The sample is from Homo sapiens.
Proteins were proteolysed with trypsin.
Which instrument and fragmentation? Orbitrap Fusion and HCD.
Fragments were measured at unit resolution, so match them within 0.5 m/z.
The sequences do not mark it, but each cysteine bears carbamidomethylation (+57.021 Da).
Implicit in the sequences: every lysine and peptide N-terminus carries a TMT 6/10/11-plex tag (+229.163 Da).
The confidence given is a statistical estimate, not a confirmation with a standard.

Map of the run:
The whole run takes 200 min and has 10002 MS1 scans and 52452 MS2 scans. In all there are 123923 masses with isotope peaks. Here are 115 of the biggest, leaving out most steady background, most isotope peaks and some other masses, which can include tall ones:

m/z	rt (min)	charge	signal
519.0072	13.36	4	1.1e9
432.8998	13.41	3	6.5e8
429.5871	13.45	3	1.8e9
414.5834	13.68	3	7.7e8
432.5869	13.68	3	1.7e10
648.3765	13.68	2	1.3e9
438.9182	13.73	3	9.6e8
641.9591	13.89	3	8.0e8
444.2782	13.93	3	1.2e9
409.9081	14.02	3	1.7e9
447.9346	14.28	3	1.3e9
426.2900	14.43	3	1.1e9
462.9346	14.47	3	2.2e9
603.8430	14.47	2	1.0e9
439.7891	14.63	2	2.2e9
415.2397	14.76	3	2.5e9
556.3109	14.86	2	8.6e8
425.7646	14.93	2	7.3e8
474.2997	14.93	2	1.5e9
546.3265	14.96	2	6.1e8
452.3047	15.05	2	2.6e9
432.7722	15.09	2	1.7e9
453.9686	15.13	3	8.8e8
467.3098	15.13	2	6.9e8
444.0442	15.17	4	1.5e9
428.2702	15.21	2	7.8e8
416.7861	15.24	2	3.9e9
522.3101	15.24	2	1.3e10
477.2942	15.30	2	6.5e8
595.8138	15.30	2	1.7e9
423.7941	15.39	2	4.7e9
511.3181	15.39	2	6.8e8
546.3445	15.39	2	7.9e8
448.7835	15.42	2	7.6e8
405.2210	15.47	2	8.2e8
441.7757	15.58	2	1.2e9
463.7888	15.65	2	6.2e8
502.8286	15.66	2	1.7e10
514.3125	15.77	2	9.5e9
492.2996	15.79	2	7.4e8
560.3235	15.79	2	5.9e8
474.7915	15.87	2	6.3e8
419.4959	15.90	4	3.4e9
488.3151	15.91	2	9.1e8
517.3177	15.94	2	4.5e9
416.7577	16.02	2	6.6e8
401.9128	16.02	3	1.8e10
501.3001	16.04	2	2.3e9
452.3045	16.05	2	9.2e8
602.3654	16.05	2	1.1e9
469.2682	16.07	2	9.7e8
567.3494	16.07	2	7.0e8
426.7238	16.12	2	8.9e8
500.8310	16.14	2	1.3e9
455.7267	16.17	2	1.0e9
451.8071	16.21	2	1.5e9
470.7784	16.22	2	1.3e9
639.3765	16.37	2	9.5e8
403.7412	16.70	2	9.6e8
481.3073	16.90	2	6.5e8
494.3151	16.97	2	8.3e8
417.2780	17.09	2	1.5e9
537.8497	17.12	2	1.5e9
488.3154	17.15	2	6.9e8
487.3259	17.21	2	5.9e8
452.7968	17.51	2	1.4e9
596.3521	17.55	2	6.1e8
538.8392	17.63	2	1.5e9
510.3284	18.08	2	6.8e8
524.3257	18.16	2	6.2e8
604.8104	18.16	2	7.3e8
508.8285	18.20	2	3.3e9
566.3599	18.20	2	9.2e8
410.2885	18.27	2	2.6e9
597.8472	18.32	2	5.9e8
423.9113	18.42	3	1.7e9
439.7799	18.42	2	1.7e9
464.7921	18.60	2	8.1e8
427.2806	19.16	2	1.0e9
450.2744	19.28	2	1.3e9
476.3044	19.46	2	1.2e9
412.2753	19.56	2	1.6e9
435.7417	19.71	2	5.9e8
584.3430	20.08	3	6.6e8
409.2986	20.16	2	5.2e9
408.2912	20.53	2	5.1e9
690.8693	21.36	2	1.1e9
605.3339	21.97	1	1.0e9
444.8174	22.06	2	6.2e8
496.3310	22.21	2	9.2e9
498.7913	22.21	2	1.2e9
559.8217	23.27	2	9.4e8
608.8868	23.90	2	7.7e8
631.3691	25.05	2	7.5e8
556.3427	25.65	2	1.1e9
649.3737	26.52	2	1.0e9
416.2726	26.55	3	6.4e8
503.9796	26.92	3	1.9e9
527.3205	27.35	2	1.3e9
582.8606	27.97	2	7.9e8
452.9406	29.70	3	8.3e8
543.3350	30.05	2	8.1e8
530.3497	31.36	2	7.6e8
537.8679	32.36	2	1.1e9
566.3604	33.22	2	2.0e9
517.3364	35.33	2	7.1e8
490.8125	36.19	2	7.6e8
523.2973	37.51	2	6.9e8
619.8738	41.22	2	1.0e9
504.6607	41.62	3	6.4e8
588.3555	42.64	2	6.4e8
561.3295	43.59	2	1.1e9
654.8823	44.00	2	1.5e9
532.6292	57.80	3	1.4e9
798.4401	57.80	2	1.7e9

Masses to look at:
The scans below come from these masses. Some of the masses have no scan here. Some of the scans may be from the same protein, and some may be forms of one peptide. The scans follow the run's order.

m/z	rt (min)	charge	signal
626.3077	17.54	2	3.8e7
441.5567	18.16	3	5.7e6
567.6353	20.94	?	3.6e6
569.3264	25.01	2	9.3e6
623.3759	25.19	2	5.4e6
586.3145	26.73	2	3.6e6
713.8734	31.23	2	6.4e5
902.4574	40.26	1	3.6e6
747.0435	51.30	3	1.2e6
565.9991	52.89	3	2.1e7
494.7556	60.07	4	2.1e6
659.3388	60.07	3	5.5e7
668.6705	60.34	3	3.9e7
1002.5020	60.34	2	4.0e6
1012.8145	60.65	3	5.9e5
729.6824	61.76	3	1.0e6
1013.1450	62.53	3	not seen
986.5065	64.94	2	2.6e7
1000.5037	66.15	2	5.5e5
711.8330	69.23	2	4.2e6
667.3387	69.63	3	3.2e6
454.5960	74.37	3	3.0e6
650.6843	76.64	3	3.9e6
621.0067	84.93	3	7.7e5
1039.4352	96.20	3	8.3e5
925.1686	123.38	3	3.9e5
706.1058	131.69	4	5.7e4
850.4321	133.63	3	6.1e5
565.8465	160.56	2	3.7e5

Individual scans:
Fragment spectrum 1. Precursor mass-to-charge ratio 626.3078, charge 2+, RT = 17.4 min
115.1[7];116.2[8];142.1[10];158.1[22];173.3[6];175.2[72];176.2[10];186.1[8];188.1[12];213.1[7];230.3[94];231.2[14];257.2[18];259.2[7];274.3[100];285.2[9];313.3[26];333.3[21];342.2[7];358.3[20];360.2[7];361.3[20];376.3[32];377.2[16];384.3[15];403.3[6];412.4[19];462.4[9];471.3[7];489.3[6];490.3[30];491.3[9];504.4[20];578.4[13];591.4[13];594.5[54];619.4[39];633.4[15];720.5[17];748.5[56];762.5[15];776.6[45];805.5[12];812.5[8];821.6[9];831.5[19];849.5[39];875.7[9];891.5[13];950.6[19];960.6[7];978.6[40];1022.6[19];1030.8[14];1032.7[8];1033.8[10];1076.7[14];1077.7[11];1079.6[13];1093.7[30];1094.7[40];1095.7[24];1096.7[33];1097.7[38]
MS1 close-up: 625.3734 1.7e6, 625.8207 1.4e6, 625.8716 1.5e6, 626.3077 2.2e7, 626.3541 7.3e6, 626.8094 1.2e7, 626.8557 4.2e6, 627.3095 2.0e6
Proposed sequence: MEEETEVR
Match probability: 99%
Fragment assignments:
158.1: y1-17
175.2: y1
257.2: y2-17
274.3: y2
333.3: a1
361.3: b1
403.3: y3
462.4: a2
490.3: b2
491.3: b2 isotope
504.4: y4
591.4: a3
619.4: b3
633.4: y5
748.5: b4
762.5: y6
831.5: b5-18
849.5: b5
891.5: y7
960.6: b6-18
978.6: b6

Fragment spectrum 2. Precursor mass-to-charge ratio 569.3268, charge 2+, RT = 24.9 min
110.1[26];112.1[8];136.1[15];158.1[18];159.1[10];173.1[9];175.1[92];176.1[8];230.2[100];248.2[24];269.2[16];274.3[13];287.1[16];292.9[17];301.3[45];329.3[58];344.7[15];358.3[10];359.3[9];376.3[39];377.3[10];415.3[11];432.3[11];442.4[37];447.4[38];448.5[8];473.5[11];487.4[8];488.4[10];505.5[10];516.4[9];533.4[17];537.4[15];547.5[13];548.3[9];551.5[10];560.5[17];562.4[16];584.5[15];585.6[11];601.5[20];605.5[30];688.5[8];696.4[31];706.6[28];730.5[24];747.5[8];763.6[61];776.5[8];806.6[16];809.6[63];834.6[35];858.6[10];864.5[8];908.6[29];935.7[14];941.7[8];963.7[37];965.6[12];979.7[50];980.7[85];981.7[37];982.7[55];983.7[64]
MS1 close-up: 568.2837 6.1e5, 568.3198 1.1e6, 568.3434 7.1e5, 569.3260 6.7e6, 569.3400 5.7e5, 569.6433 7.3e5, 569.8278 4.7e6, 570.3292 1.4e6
Proposed sequence: VLYTGAER
Match probability: 99%
Fragment assignments:
136.1: imm. Y
175.1: y1
301.3: a1
329.3: b1
358.3: y3-17
415.3: y4-17
432.3: y4
442.4: b2
516.4: y5-17
533.4: y5
560.5: p-18^2
605.5: b3
688.5: b4-18
696.4: y6
706.6: b4
763.6: b5
806.6: a6
809.6: y7
834.6: b6
935.7: a7
963.7: b7

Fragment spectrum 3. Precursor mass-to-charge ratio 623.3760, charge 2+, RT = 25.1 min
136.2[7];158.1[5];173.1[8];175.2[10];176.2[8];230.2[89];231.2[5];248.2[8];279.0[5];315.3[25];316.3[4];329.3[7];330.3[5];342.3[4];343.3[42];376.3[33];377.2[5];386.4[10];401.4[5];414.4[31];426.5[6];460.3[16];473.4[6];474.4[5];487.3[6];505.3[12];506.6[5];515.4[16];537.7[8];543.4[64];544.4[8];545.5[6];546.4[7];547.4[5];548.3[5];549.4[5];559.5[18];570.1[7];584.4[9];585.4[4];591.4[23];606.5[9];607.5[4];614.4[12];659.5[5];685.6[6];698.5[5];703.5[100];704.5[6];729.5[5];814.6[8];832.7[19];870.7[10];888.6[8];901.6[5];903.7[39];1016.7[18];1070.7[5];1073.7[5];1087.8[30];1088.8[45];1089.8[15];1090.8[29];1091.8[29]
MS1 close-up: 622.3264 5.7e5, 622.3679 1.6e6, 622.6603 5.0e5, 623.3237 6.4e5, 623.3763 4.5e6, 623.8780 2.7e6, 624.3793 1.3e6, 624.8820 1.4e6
Proposed sequence: LAEPTEK
Match probability: 99%
Fragment assignments:
315.3: a1
343.3: b1
376.3: y1
377.2: y1 isotope
386.4: a2
414.4: b2
505.3: y2
515.4: a3
543.4: b3
544.4: b3 isotope
606.5: y3
607.5: y3 isotope
614.4: p-18^2
703.5: y4
704.5: y4 isotope
814.6: y5-18
832.7: y5
870.7: b6
903.7: y6

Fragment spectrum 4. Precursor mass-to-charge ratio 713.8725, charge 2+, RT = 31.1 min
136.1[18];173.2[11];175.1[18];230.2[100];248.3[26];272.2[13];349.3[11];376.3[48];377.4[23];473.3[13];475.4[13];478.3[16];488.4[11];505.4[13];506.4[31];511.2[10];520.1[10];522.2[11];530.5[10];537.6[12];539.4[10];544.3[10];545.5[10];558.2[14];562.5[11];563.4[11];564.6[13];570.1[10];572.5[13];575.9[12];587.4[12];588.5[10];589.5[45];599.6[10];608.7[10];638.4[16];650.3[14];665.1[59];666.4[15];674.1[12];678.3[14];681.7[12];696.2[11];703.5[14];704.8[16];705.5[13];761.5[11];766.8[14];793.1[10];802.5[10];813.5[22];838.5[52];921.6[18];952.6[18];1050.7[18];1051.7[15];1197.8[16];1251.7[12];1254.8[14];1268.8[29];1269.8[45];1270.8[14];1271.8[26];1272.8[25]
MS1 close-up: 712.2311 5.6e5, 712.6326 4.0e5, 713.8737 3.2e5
Proposed sequence: FECGDNVK
Match probability: 99%
Fragment assignments:
376.3: y1
377.4: b1
475.4: y2
488.4: b2-18
506.4: b2
589.5: y3
638.4: a3
666.4: b3
761.5: y5
838.5: b5
921.6: y6
952.6: b6
1050.7: y7
1051.7: y7 isotope

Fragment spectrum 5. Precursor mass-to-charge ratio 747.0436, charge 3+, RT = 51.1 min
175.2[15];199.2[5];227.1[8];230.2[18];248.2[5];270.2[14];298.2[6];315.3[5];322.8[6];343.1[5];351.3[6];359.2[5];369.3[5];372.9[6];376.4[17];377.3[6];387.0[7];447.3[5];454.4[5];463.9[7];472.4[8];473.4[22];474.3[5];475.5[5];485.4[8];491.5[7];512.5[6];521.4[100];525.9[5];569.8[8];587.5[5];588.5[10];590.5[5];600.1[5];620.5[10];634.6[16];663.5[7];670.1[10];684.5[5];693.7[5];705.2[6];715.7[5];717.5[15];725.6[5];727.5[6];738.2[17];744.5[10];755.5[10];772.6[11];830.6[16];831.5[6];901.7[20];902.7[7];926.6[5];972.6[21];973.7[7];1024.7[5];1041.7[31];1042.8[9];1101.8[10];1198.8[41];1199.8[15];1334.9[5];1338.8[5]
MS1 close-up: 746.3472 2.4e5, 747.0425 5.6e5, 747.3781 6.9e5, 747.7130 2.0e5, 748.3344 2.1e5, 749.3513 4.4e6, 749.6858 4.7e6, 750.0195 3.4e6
Proposed sequence: REEGAPGDPEAALEDNLAR
Match probability: 99%
Fragment assignments:
175.2: y1
322.8: b3^2
351.3: b4^2
387.0: b5^2
463.9: b7^2
473.4: y4
474.3: y4 isotope
521.4: b8^2
569.8: b9^2
588.5: y5
600.1: y11^2
634.6: b10^2
670.1: b11^2
684.5: b4-17
717.5: y6
725.6: y14-18^2
744.5: a5
755.5: b5-17
772.6: b5
830.6: y7
831.5: y7 isotope
901.7: y8
902.7: y8 isotope
926.6: b7
972.6: y9
973.7: y9 isotope
1041.7: b8
1042.8: b8 isotope
1101.8: y10
1198.8: y11
1199.8: y11 isotope
1338.8: b11

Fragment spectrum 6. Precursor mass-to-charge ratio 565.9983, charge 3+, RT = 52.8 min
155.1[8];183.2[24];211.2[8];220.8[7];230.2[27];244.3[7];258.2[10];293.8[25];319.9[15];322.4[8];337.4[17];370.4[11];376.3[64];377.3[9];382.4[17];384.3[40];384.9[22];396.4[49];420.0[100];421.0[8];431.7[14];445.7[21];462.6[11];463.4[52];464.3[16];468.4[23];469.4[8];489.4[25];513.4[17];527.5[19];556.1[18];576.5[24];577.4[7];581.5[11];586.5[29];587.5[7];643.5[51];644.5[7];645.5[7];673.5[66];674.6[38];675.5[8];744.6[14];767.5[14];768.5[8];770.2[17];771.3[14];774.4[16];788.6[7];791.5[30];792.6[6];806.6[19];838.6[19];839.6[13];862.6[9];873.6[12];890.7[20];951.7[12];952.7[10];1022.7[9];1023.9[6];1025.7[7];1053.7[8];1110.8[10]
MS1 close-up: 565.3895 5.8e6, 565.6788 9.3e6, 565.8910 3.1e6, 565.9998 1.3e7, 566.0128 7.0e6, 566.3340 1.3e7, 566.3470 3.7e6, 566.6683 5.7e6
Proposed sequence: REFEVYGPIK
Match probability: 99%
Fragment assignments:
258.2: b2^2
293.8: y3^2
322.4: y4^2
376.3: y1
377.3: y1 isotope
396.4: b4^2
489.4: y2
527.5: b6^2
556.1: b7^2
586.5: y3
587.5: y3 isotope
643.5: y4
774.4: b4-17
791.5: b4
792.6: b4 isotope
806.6: y5
890.7: b5
1053.7: b6
1110.8: b7

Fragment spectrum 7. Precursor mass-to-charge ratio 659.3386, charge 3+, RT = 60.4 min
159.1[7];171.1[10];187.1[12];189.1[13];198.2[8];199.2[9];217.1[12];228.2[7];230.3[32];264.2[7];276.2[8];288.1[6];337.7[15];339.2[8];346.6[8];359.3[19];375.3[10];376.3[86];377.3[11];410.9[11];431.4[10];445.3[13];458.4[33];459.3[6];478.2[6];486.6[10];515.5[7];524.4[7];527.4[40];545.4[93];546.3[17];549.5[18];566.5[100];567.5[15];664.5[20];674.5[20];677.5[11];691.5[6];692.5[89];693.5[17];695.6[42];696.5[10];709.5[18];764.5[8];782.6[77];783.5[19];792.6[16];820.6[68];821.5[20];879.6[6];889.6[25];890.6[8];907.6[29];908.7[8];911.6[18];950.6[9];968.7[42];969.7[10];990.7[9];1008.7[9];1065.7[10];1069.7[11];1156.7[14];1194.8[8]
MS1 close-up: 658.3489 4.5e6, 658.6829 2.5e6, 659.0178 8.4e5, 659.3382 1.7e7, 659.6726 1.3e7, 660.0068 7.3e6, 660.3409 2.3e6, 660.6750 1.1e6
Proposed sequence: EVSFQSTGESEW[+3.9949]K
Match probability: 90%
Fragment assignments:
359.3: b1
376.3: y1
377.3: y1 isotope
445.3: b6-18^2
458.4: b2
459.3: b2 isotope
524.4: b8-18^2
527.4: b3-18
545.4: b3
546.3: b3 isotope
549.5: y2-17
566.5: y2
567.5: y2 isotope
664.5: a4
674.5: b4-18
677.5: y3-18
692.5: b4
693.5: b4 isotope
695.6: y3
696.5: y3 isotope
764.5: y4-18
782.6: y4
783.5: y4 isotope
820.6: b5
821.5: b5 isotope
889.6: b6-18
907.6: b6
908.7: b6 isotope
911.6: y5
950.6: y6-18
968.7: y6
969.7: y6 isotope
1008.7: b7
1065.7: b8
1069.7: y7
1156.7: y8
1194.8: b9

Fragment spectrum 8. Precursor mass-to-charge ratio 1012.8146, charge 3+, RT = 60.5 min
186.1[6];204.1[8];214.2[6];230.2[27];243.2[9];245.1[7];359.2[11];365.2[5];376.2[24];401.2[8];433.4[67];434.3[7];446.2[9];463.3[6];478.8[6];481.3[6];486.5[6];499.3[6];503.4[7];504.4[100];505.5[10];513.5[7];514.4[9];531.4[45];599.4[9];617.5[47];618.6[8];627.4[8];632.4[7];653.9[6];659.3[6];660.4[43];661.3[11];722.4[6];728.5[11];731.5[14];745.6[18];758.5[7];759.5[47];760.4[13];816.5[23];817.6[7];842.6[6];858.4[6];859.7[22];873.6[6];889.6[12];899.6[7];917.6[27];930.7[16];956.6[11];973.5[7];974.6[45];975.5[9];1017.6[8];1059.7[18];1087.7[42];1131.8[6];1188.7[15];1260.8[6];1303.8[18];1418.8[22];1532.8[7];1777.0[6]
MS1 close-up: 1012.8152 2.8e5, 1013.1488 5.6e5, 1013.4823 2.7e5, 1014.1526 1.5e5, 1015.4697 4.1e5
Proposed sequence: EGDEVGTGITDDNEDENSANQIAGK
Match probability: 99%
Fragment assignments:
359.2: b1
376.2: y1
433.4: y2
434.3: y2 isotope
486.5: y3-18
503.4: a3
504.4: y3
505.5: y3 isotope
531.4: b3
617.5: y4
618.6: y4 isotope
632.4: a4
660.4: b4
661.3: b4 isotope
728.5: y5-17
731.5: a5
745.6: y5
759.5: b5
760.4: b5 isotope
816.5: b6
817.6: b6 isotope
842.6: y6-17
858.4: y14-18^2
859.7: y6
899.6: b7-18
917.6: b7
930.7: y7
956.6: b8-18
974.6: b8
1017.6: y8
1059.7: a9
1087.7: b9
1131.8: y9
1188.7: b10
1260.8: y10
1303.8: b11
1418.8: b12
1532.8: b13
1777.0: b15

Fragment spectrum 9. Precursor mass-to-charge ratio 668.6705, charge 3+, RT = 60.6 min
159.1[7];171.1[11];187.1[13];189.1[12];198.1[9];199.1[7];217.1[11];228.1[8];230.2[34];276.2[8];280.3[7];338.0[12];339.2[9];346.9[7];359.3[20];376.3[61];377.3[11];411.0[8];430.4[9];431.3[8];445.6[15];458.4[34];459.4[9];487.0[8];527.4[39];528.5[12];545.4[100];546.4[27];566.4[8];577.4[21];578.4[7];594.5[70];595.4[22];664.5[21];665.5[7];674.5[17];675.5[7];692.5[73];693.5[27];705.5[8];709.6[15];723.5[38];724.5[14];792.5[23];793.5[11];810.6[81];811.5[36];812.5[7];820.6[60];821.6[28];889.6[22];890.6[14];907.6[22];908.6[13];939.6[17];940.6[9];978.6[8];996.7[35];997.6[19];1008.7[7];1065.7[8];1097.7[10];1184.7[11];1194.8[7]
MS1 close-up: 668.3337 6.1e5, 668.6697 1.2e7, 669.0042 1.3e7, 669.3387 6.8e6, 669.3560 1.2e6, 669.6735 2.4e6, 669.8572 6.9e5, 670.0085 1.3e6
Compared with scan 7, this peptide measures about 28.00 Da heavier. Recurring here: scan 7's b3, b4, b5, b6, b7, b8, b9 and y1. Shifted by that mass: scan 7's y2 to 594.5, y3 to 723.5, y4 to 810.6, y5 to 939.6, y6 to 996.7.
Proposed sequence: EVSFQSTGESEW[+31.9898]K
Match probability: 90%
Fragment assignments:
346.9: b4^2
359.3: b1
376.3: y1
377.3: y1 isotope
411.0: b5^2
430.4: a2
445.6: b6-18^2
458.4: b2
459.4: b2 isotope
527.4: b3-18
528.5: b3-18 isotope
545.4: b3
546.4: b3 isotope
577.4: y2-17
578.4: y2-17 isotope
594.5: y2
595.4: y2 isotope
664.5: a4
674.5: b4-18
675.5: b4-18 isotope
692.5: b4
693.5: b4 isotope
705.5: y3-18
723.5: y3
724.5: y3 isotope
792.5: y4-18 or a5
810.6: y4
811.5: y4 isotope
820.6: b5
821.6: b5 isotope
889.6: b6-18
890.6: b6-18 isotope
907.6: b6
908.6: b6 isotope
939.6: y5
940.6: y5 isotope
978.6: y6-18
996.7: y6
997.6: y6 isotope
1008.7: b7
1065.7: b8
1097.7: y7
1184.7: y8
1194.8: b9

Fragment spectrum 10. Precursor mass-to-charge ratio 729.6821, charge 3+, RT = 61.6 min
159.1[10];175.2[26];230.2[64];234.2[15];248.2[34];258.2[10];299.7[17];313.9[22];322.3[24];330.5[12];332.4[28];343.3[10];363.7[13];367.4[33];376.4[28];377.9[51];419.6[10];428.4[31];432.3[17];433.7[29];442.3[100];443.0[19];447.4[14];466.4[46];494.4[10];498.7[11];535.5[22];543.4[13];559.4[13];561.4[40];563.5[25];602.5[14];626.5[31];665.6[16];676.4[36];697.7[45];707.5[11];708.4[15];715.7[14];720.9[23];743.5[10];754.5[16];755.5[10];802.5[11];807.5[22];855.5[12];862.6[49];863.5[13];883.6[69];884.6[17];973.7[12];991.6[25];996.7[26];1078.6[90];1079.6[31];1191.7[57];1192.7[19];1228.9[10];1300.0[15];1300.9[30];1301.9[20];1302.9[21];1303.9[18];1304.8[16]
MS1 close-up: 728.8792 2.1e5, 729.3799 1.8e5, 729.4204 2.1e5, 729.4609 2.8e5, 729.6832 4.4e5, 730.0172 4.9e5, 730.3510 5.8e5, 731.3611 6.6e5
Proposed sequence: HVCQEIISEWDEQER
Match probability: 99%
Fragment assignments:
159.1: imm. W
175.2: y1
313.9: b3^2
367.4: b1
377.9: b4^2
432.3: y3
442.3: b5^2
466.4: b2
543.4: y4-18
561.4: y4
626.5: b3
676.4: y5
754.5: b4
855.5: a5
862.6: y6
863.5: y6 isotope
883.6: b5
884.6: b5 isotope
991.6: y7
996.7: b6
1078.6: y8
1079.6: y8 isotope
1191.7: y9
1192.7: y9 isotope

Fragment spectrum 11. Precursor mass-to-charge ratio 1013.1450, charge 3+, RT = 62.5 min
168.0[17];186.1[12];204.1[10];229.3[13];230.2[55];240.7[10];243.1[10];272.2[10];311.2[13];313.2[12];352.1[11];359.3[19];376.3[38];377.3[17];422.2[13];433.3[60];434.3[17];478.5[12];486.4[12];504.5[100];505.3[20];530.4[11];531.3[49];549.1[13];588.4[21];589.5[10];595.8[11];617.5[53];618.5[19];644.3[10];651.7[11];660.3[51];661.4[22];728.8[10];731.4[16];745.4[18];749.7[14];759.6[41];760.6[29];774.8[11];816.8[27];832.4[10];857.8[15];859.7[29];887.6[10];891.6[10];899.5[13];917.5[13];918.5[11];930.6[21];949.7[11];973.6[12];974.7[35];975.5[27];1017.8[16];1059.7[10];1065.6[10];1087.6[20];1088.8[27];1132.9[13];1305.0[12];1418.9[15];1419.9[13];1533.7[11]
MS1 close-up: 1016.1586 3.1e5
Proposed sequence: EGDEVGTGITDDN[+0.9840]EDENSANQIAGK
Match probability: 35%
Also possible: EGDEVGTGITDDNEDEN[+0.9840]SANQIAGK - 30%; EGDEVGTGITDDNEDENSANQIAGK via the M+1 peak - 25%
Fragment assignments (best match):
359.3: b1
376.3: y1
433.3: y2
434.3: y2 isotope
486.4: y3-18
504.5: y3
505.3: y3 isotope
531.3: b3
617.5: y4
618.5: y4 isotope
660.3: b4
661.4: b4 isotope
759.6: b5
859.7: y6
899.5: b7-18
917.5: b7
930.6: y7
974.7: b8
975.5: b8 isotope
1017.8: y8
1087.6: b9
1533.7: b13

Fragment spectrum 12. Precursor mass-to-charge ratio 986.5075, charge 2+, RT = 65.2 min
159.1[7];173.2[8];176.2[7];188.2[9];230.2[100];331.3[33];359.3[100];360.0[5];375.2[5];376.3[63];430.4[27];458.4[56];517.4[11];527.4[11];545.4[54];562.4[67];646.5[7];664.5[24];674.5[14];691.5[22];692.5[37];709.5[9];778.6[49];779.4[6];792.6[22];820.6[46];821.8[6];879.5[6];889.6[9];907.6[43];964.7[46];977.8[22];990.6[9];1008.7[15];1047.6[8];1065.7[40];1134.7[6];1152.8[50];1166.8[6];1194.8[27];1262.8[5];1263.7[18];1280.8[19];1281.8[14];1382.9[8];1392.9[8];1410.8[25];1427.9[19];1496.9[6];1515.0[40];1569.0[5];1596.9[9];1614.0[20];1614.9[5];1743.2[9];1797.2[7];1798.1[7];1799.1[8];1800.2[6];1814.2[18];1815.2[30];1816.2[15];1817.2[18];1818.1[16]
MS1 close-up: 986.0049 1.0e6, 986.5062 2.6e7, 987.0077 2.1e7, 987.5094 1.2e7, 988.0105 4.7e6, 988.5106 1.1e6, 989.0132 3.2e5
Against scan 7, the neutral mass is about 3.99 Da lighter. Shared peaks include that scan's b1, b2, b3, b4, b5, b7, b9 and y1. Moved by the same mass: scan 7's y2 to 562.4, y3 to 691.5, y4 to 778.6, y6 to 964.7, y7 to 1065.7.
Proposed sequence: EVSFQSTGESEWK
Match probability: 99%
Fragment assignments:
159.1: imm. W
331.3: a1
359.3: b1
376.3: y1
430.4: a2
458.4: b2
517.4: a3
527.4: b3-18
545.4: b3
562.4: y2
664.5: a4
674.5: b4-18 or y3-17
691.5: y3
692.5: b4
778.6: y4
779.4: y4 isotope
792.6: a5
820.6: b5
821.8: b5 isotope
879.5: a6
889.6: b6-18 or y5-18
907.6: y5 or b6
964.7: y6
977.8: p-18^2
990.6: b7-18
1008.7: b7
1065.7: y7
1134.7: y8-18
1152.8: y8
1166.8: a9
1194.8: b9
1262.8: y9-18
1263.7: b10-18 or y9-17
1280.8: y9
1382.9: a11
1392.9: b11-18
1410.8: b11
1427.9: y10
1496.9: y11-18
1515.0: y11
1569.0: a12
1596.9: b12
1614.0: y12
1614.9: y12 isotope

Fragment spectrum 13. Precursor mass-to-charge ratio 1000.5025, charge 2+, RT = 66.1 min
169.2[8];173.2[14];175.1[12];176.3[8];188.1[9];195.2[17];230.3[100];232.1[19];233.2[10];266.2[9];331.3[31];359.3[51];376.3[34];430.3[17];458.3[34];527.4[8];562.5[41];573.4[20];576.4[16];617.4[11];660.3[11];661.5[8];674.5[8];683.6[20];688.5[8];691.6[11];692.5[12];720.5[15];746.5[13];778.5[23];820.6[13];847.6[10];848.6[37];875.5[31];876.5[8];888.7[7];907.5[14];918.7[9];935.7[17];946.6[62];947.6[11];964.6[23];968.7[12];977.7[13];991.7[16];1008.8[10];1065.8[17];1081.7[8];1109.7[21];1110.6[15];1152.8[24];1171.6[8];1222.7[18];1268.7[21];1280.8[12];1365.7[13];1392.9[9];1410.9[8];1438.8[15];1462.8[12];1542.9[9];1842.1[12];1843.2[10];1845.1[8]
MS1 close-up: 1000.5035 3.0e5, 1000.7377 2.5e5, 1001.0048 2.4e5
Compared with scan 12, this peptide measures about 27.99 Da heavier. Recurring here: that scan's y1, y2, y3, y4, y6, y7, y8 and y9. Moved by the same mass: scan 12's b3 to 573.4, b4 to 720.5, b5 to 848.6, b9 to 1222.7, b11 to 1438.8.
Proposed sequence: EVS[+27.9949]FQSTGESEWK
Match probability: 80%
Also possible: EVSFQS[+27.9949]TGESEWK - 5%
The doubt is over which residue is modified.
Fragment assignments (best match):
331.3: a1
359.3: b1
376.3: y1
430.3: a2
458.3: b2
562.5: y2
573.4: b3
674.5: y3-17
691.6: y3
692.5: a4
720.5: b4
778.5: y4
820.6: a5
848.6: b5
907.5: y5
935.7: b6
946.6: y6-18
964.6: y6
991.7: p-18^2
1065.8: y7
1152.8: y8
1222.7: b9
1280.8: y9
1438.8: b11
1542.9: y11

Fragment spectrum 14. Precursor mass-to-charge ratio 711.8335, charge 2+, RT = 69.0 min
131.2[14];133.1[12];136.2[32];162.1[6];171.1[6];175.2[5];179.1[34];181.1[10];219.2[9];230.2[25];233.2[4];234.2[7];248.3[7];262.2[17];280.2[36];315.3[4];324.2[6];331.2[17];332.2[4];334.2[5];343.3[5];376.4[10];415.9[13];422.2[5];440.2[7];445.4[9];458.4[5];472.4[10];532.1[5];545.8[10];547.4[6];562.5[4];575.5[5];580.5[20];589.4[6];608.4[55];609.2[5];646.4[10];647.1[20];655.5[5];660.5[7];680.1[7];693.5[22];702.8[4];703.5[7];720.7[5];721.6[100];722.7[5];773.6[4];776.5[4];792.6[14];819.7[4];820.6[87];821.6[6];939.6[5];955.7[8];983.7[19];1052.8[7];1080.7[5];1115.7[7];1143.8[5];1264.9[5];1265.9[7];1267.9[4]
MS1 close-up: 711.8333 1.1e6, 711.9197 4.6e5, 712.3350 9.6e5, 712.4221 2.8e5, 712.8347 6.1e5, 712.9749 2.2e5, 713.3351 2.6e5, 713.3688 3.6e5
Proposed sequence: TGGYLVYCTC
Match probability: 99%
Fragment assignments:
136.2: imm. Y
162.1: y1-17
179.1: y1
262.2: y2-18
280.2: y2
331.2: b1
422.2: y3-18
440.2: y3
445.4: b3
580.5: a4
608.4: b4
693.5: a5
721.6: b5
722.7: b5 isotope
792.6: a6
820.6: b6
821.6: b6 isotope
955.7: a7
983.7: b7
1115.7: a8
1143.8: b8

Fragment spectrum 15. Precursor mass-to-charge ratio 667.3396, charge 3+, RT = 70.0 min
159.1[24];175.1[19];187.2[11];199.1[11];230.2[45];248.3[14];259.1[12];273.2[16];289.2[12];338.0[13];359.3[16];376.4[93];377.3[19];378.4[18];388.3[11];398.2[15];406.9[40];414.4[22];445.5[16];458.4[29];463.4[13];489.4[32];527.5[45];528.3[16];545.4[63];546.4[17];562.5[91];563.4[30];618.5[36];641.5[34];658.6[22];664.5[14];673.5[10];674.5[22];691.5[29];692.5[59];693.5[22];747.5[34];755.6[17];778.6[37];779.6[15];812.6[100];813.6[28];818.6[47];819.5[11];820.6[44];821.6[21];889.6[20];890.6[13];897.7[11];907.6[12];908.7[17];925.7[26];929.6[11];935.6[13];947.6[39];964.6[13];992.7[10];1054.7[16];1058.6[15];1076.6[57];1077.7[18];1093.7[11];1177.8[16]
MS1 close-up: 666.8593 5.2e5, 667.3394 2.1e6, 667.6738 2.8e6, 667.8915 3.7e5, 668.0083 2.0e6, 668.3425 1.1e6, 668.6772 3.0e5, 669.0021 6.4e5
Relative to scan 12, the neutral mass is about 28.00 Da heavier. Recurring here: scan 12's b3, b4, b5, y1, y2, y3, y4 and y6.
Proposed sequence: EVSFQS[+27.9949]TGESEWK
Match probability: 80%
Also possible: another sequence or form - 20%
Fragment assignments:
159.1: imm. W
359.3: b1
376.4: y1
377.3: y1 isotope
458.4: b2
545.4: b3
546.4: b3 isotope
562.5: y2
563.4: y2 isotope
664.5: a4
673.5: y3-18
674.5: b4-18 or y3-17
691.5: y3
692.5: b4
693.5: b4 isotope
778.6: y4
779.6: y4 isotope
820.6: b5
889.6: y5-18
890.6: y5-18 isotope
907.6: y5
935.6: b6
964.6: y6
1093.7: b8

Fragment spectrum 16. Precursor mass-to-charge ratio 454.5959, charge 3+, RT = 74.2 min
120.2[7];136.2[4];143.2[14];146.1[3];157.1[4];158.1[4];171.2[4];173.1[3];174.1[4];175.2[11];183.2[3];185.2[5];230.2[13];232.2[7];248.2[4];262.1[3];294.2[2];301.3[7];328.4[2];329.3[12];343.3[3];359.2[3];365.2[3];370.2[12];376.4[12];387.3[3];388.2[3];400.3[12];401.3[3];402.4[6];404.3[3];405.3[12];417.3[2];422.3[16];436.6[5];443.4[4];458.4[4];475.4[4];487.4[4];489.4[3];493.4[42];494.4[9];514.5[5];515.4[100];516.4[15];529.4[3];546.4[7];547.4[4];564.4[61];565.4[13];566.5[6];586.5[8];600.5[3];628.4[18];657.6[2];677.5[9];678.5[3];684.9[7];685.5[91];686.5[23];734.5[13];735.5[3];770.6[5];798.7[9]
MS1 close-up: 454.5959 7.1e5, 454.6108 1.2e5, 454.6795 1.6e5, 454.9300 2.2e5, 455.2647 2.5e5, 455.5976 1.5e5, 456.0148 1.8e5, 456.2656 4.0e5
Proposed sequence: VADIGLAAW[+3.9949]GR
Match probability: 90%
Fragment assignments:
175.2: y1
232.2: y2
329.3: b1
343.3: b5^2
400.3: b2
401.3: b2 isotope
405.3: y3-17
422.3: y3
475.4: y4-18
487.4: a3
493.4: y4
494.4: y4 isotope
515.4: b3
516.4: b3 isotope
564.4: y5
565.4: y5 isotope
628.4: b4
677.5: y6
678.5: y6 isotope
685.5: b5
686.5: b5 isotope
734.5: y7
735.5: y7 isotope
798.7: b6

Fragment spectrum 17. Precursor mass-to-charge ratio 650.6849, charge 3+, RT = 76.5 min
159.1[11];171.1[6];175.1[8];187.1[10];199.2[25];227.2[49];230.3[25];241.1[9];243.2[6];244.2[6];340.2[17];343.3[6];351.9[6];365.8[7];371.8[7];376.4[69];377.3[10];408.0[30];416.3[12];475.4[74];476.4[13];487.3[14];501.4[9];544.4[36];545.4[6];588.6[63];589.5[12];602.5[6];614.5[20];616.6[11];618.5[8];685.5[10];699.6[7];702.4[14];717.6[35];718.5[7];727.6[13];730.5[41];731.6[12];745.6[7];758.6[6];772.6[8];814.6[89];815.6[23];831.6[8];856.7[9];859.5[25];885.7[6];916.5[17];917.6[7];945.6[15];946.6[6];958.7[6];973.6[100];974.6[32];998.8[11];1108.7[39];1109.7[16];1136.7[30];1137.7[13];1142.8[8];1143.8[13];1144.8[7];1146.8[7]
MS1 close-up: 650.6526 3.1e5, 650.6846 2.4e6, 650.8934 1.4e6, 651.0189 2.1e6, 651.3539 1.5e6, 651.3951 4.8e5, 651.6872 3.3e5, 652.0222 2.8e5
Proposed sequence: GEAGWEGGYPEIVK
Match probability: 99%
Fragment assignments:
159.1: imm. W
365.8: b5^2
376.4: y1
377.3: y1 isotope
408.0: y5^2
416.3: b2
475.4: y2
476.4: y2 isotope
487.3: b3 or b8^2
544.4: b4
545.4: b4 isotope
588.6: y3
589.5: y3 isotope
699.6: y4-18
702.4: a5
717.6: y4
718.5: y4 isotope
730.5: b5
731.6: b5 isotope
814.6: y5
815.6: y5 isotope
831.6: a6
859.5: b6
916.5: b7
917.6: b7 isotope
973.6: b8
974.6: b8 isotope
1136.7: b9
1137.7: b9 isotope

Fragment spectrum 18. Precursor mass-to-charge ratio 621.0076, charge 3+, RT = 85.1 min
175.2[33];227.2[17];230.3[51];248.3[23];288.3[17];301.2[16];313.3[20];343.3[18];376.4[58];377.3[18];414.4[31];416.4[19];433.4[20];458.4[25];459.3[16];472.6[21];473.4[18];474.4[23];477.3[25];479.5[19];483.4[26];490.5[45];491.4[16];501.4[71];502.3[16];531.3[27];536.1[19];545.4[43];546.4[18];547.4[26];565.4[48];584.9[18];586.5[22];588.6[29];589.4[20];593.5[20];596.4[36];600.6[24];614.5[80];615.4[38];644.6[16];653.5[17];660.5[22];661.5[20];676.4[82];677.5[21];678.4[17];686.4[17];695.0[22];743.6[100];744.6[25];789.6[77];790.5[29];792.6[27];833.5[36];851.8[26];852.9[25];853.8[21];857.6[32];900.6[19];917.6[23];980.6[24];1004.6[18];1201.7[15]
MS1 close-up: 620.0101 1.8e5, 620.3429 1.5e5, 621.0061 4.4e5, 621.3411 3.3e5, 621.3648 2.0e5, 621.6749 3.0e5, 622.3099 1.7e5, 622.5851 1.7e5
Proposed sequence: ALSIENSQLMEQLR
Match probability: 99%
Fragment assignments:
175.2: y1
288.3: y2
301.2: b1
414.4: b2
416.4: y3
483.4: b3-18
501.4: b3
502.3: b3 isotope
545.4: y4
546.4: y4 isotope
586.5: a4
593.5: b9^2
596.4: b4-18
614.5: b4
615.4: b4 isotope
676.4: y5
677.5: y5 isotope
743.6: b5
744.6: b5 isotope
789.6: y6
790.5: y6 isotope
857.6: b6
917.6: y7
1004.6: y8

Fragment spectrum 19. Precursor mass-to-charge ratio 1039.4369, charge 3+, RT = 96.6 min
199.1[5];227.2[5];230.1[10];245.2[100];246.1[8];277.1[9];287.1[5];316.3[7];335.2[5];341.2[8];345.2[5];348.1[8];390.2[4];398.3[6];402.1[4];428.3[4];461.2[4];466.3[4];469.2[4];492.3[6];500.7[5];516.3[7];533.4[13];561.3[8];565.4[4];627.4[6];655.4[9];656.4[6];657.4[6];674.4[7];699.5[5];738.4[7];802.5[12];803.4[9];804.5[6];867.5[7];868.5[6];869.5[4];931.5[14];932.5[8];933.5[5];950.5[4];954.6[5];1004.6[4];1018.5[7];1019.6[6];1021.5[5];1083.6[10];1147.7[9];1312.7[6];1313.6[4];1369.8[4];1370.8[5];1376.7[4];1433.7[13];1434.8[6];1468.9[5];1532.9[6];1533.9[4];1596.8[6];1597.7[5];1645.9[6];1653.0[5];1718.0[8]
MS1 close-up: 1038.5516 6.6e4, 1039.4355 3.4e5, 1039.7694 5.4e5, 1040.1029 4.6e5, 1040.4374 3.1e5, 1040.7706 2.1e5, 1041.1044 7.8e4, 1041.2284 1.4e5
Proposed sequence: DM[+31.9898]YMESEGGDGYLAPENGYLM[+15.9949]EAAPE
Match probability: 25%
Also possible: DMYM[+31.9898]ESEGGDGYLAPENGYLM[+15.9949]EAAPE - 10%; another sequence or form - 65%
The doubt is over which residue is modified.
Fragment assignments (best match):
227.2: y2-18
245.2: y2
316.3: y3
345.2: b1
516.3: y5
802.5: b4
931.5: b5
932.5: b5 isotope
1018.5: b6
1147.7: b7
1376.7: b10
1433.7: b11
1434.8: b11 isotope
1596.8: b12
1597.7: b12 isotope

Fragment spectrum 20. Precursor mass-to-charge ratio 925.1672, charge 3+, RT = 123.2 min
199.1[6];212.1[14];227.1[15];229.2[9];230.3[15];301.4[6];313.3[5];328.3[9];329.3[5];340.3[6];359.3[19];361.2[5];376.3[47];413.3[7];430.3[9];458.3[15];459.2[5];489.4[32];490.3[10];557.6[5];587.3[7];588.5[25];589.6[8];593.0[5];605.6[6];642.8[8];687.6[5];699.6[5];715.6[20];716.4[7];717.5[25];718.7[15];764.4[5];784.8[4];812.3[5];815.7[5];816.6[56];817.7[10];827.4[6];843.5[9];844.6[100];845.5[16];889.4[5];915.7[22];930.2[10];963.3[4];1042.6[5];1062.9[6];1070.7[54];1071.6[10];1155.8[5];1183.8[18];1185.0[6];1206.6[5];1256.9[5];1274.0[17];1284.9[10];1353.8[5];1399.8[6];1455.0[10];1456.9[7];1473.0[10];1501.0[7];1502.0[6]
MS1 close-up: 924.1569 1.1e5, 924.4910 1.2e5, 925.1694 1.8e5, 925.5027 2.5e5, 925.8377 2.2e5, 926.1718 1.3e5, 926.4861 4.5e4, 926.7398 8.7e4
Proposed sequence: VEEQEPELTS[+27.9949]TPNFVVEVIK
Match probability: 70%
Also possible: VEEQEPELTST[+27.9949]PNFVVEVIK - 15%; another sequence or form - 15%
The doubt is over which residue is modified.
Fragment assignments (best match):
301.4: a1
359.3: y1-17 or y4^2
376.3: y1
430.3: a2
458.3: b2
459.2: b2 isotope
489.4: y2
490.3: y2 isotope
587.3: b3
588.5: y3
589.6: y3 isotope
687.6: a4
699.6: y4-18
715.6: b4
716.4: b4 isotope
717.5: y4
718.7: y4 isotope
816.6: y5
817.7: y5 isotope
843.5: y13-18^2
844.6: b5
845.5: b5 isotope
915.7: y6
930.2: b14^2
1042.6: a7
1062.9: y7
1070.7: b7
1071.6: b7 isotope
1155.8: a8
1183.8: b8
1185.0: b8 isotope
1274.0: y9
1284.9: b9
1399.8: b10
1473.0: y11-17
1501.0: b11
1502.0: b11 isotope

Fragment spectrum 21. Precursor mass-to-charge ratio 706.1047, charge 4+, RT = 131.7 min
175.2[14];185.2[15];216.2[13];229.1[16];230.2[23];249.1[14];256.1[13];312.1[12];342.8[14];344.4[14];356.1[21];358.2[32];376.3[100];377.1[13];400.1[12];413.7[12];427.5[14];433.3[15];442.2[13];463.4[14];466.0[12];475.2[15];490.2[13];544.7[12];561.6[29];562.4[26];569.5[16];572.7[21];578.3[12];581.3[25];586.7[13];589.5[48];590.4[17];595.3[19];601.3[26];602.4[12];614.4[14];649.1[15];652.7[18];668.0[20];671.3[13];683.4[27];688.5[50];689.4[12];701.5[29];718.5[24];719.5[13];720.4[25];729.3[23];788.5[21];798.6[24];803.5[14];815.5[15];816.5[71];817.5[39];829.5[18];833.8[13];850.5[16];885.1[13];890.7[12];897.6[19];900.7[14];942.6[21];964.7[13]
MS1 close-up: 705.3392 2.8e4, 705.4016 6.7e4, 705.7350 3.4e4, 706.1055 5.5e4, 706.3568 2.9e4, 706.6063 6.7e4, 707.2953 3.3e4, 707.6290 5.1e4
Proposed sequence: QQDSQPEEVM[+15.9949]DVLEMVENVK
Match probability: 50%
Also possible: QQDSQPEEVMDVLEM[+15.9949]VENVK - 50%
The doubt is over which residue is modified.
Fragment assignments (best match):
358.2: b1
376.3: y1
377.1: y1 isotope
475.2: y2 or y6^2
589.5: y3
590.4: y3 isotope
601.3: b3
602.4: b3 isotope
671.3: b4-17
688.5: b4
689.4: b4 isotope
718.5: y4
719.5: y4 isotope
816.5: b5 or b12^2
890.7: y13^2

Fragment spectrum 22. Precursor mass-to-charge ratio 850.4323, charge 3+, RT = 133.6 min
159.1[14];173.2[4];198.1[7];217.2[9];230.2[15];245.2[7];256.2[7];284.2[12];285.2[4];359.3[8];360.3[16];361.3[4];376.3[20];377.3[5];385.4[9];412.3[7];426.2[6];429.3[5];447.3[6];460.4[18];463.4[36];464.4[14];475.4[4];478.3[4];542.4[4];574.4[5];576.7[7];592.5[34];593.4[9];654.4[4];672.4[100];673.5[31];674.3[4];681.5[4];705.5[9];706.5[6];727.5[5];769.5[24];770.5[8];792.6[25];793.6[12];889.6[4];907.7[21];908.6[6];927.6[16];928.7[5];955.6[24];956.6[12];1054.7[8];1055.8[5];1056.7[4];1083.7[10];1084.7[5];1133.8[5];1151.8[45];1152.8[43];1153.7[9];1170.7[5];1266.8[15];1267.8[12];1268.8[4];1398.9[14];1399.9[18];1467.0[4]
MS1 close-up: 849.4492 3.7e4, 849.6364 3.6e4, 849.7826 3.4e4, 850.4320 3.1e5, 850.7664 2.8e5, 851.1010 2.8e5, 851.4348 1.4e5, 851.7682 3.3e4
Proposed sequence: ETPDPWQSLDPFDSLESK
Match probability: 99%
Fragment assignments:
159.1: imm. W
376.3: y1
377.3: y1 isotope
385.4: b5^2
460.4: b2
463.4: y2
464.4: y2 isotope
574.4: y3-18
592.5: y3
593.4: y3 isotope
654.4: b4-18
672.4: b4
673.5: b4 isotope
681.5: y10-18^2
705.5: y4
769.5: b5
770.5: b5 isotope
792.6: y5
793.6: y5 isotope
889.6: y6-18
907.7: y6
908.6: y6 isotope
927.6: a6
955.6: b6
956.6: b6 isotope
1054.7: y7
1055.8: y7 isotope
1083.7: b7
1084.7: b7 isotope
1133.8: y8-18
1151.8: y8
1170.7: b8
1266.8: y9
1267.8: y9 isotope
1398.9: b10
1467.0: y11

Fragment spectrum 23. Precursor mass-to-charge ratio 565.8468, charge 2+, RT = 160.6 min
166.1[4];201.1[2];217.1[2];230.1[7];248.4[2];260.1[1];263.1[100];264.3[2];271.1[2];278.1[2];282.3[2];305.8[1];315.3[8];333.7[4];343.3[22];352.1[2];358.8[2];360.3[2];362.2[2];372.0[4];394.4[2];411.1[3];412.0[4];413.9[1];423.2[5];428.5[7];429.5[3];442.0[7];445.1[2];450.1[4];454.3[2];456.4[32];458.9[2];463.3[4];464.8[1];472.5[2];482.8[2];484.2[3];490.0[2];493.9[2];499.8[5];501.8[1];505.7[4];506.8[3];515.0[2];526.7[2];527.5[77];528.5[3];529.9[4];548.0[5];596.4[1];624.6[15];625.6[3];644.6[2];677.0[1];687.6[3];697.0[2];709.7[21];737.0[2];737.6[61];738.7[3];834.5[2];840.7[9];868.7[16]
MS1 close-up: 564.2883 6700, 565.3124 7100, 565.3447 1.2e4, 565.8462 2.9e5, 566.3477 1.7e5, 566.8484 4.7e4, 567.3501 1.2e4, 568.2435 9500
Proposed sequence: LLAPLMPF
Match probability: 99%
Fragment assignments:
166.1: y1
263.1: y2
315.3: a1
343.3: b1
428.5: a2
456.4: b2
527.5: b3
528.5: b3 isotope
624.6: b4
625.6: b4 isotope
709.7: a5
737.6: b5
738.7: b5 isotope
840.7: a6
868.7: b6

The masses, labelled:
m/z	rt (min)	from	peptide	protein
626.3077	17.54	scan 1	MEEETEVR	PNN
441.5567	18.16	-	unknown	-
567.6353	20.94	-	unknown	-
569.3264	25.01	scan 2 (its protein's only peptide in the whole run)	VLYTGAER	DGCR8 (rests on one peptide)
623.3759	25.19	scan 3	LAEPTEK	MDN1
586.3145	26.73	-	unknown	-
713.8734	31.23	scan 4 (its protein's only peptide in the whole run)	FECGDNVK	ZNF292 (rests on one peptide)
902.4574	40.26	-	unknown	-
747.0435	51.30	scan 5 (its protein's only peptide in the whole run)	REEGAPGDPEAALEDNLAR	MAN1A1 (rests on one peptide)
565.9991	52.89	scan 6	REFEVYGPIK	SNRNP70
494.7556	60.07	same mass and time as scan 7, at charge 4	EVSFQSTGESEW[+3.9949]K	C1QBP
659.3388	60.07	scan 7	EVSFQSTGESEW[+3.9949]K	C1QBP
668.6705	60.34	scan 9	EVSFQSTGESEW[+31.9898]K	C1QBP
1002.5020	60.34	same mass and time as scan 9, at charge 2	EVSFQSTGESEW[+31.9898]K	C1QBP
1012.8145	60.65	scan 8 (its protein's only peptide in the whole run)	EGDEVGTGITDDNEDENSANQIAGK	INTS14 (rests on one peptide)
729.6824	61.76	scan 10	HVCQEIISEWDEQER	MDN1
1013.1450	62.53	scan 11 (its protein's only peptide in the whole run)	EGDEVGTGITDDN[+0.9840]EDENSANQIAGK (modification uncertain)	INTS14 (rests on one peptide)
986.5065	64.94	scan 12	EVSFQSTGESEWK	C1QBP
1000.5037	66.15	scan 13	EVS[+27.9949]FQSTGESEWK (site uncertain)	C1QBP
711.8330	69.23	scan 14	TGGYLVYCTC	NOP2
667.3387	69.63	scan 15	EVSFQS[+27.9949]TGESEWK (uncertain)	C1QBP, if the peptide is right
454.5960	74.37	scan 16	VADIGLAAW[+3.9949]GR	AHCY
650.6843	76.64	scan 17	GEAGWEGGYPEIVK	NSUN2
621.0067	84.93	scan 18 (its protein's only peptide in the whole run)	ALSIENSQLMEQLR	LDOC1 (rests on one peptide)
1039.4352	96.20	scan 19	DM[+31.9898]YMESEGGDGYLAPENGYLM[+15.9949]EAAPE (only a guess)	SNRNP70, if the peptide is right
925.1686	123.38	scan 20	VEEQEPELTS[+27.9949]TPNFVVEVIK (site uncertain)	C1QBP
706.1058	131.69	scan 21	QQDSQPEEVM[+15.9949]DVLEMVENVK (site uncertain)	PNN
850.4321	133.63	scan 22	ETPDPWQSLDPFDSLESK	NCAPH2
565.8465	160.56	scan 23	LLAPLMPF	VARS2

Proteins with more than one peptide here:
- Scans 1 and 21: 2 peptides of Pinin (PNN, Q9H307). These scans cover residues 366-373 and 378-397 of its 717 residues.
- Scans 3 and 10: 2 peptides of Midasin (MDN1, Q9NU22). These scans cover residues 1284-1290 and 3526-3540 of its 5596 residues.
- Scans 7, 9, 12, 13 and 20: 2 peptides of Complement component 1 Q subcomponent-binding protein, mitochondrial (C1QBP, Q07021). These scans cover residues 155-174 and 208-220 of its 282 residues. Scan 15 may belong here too.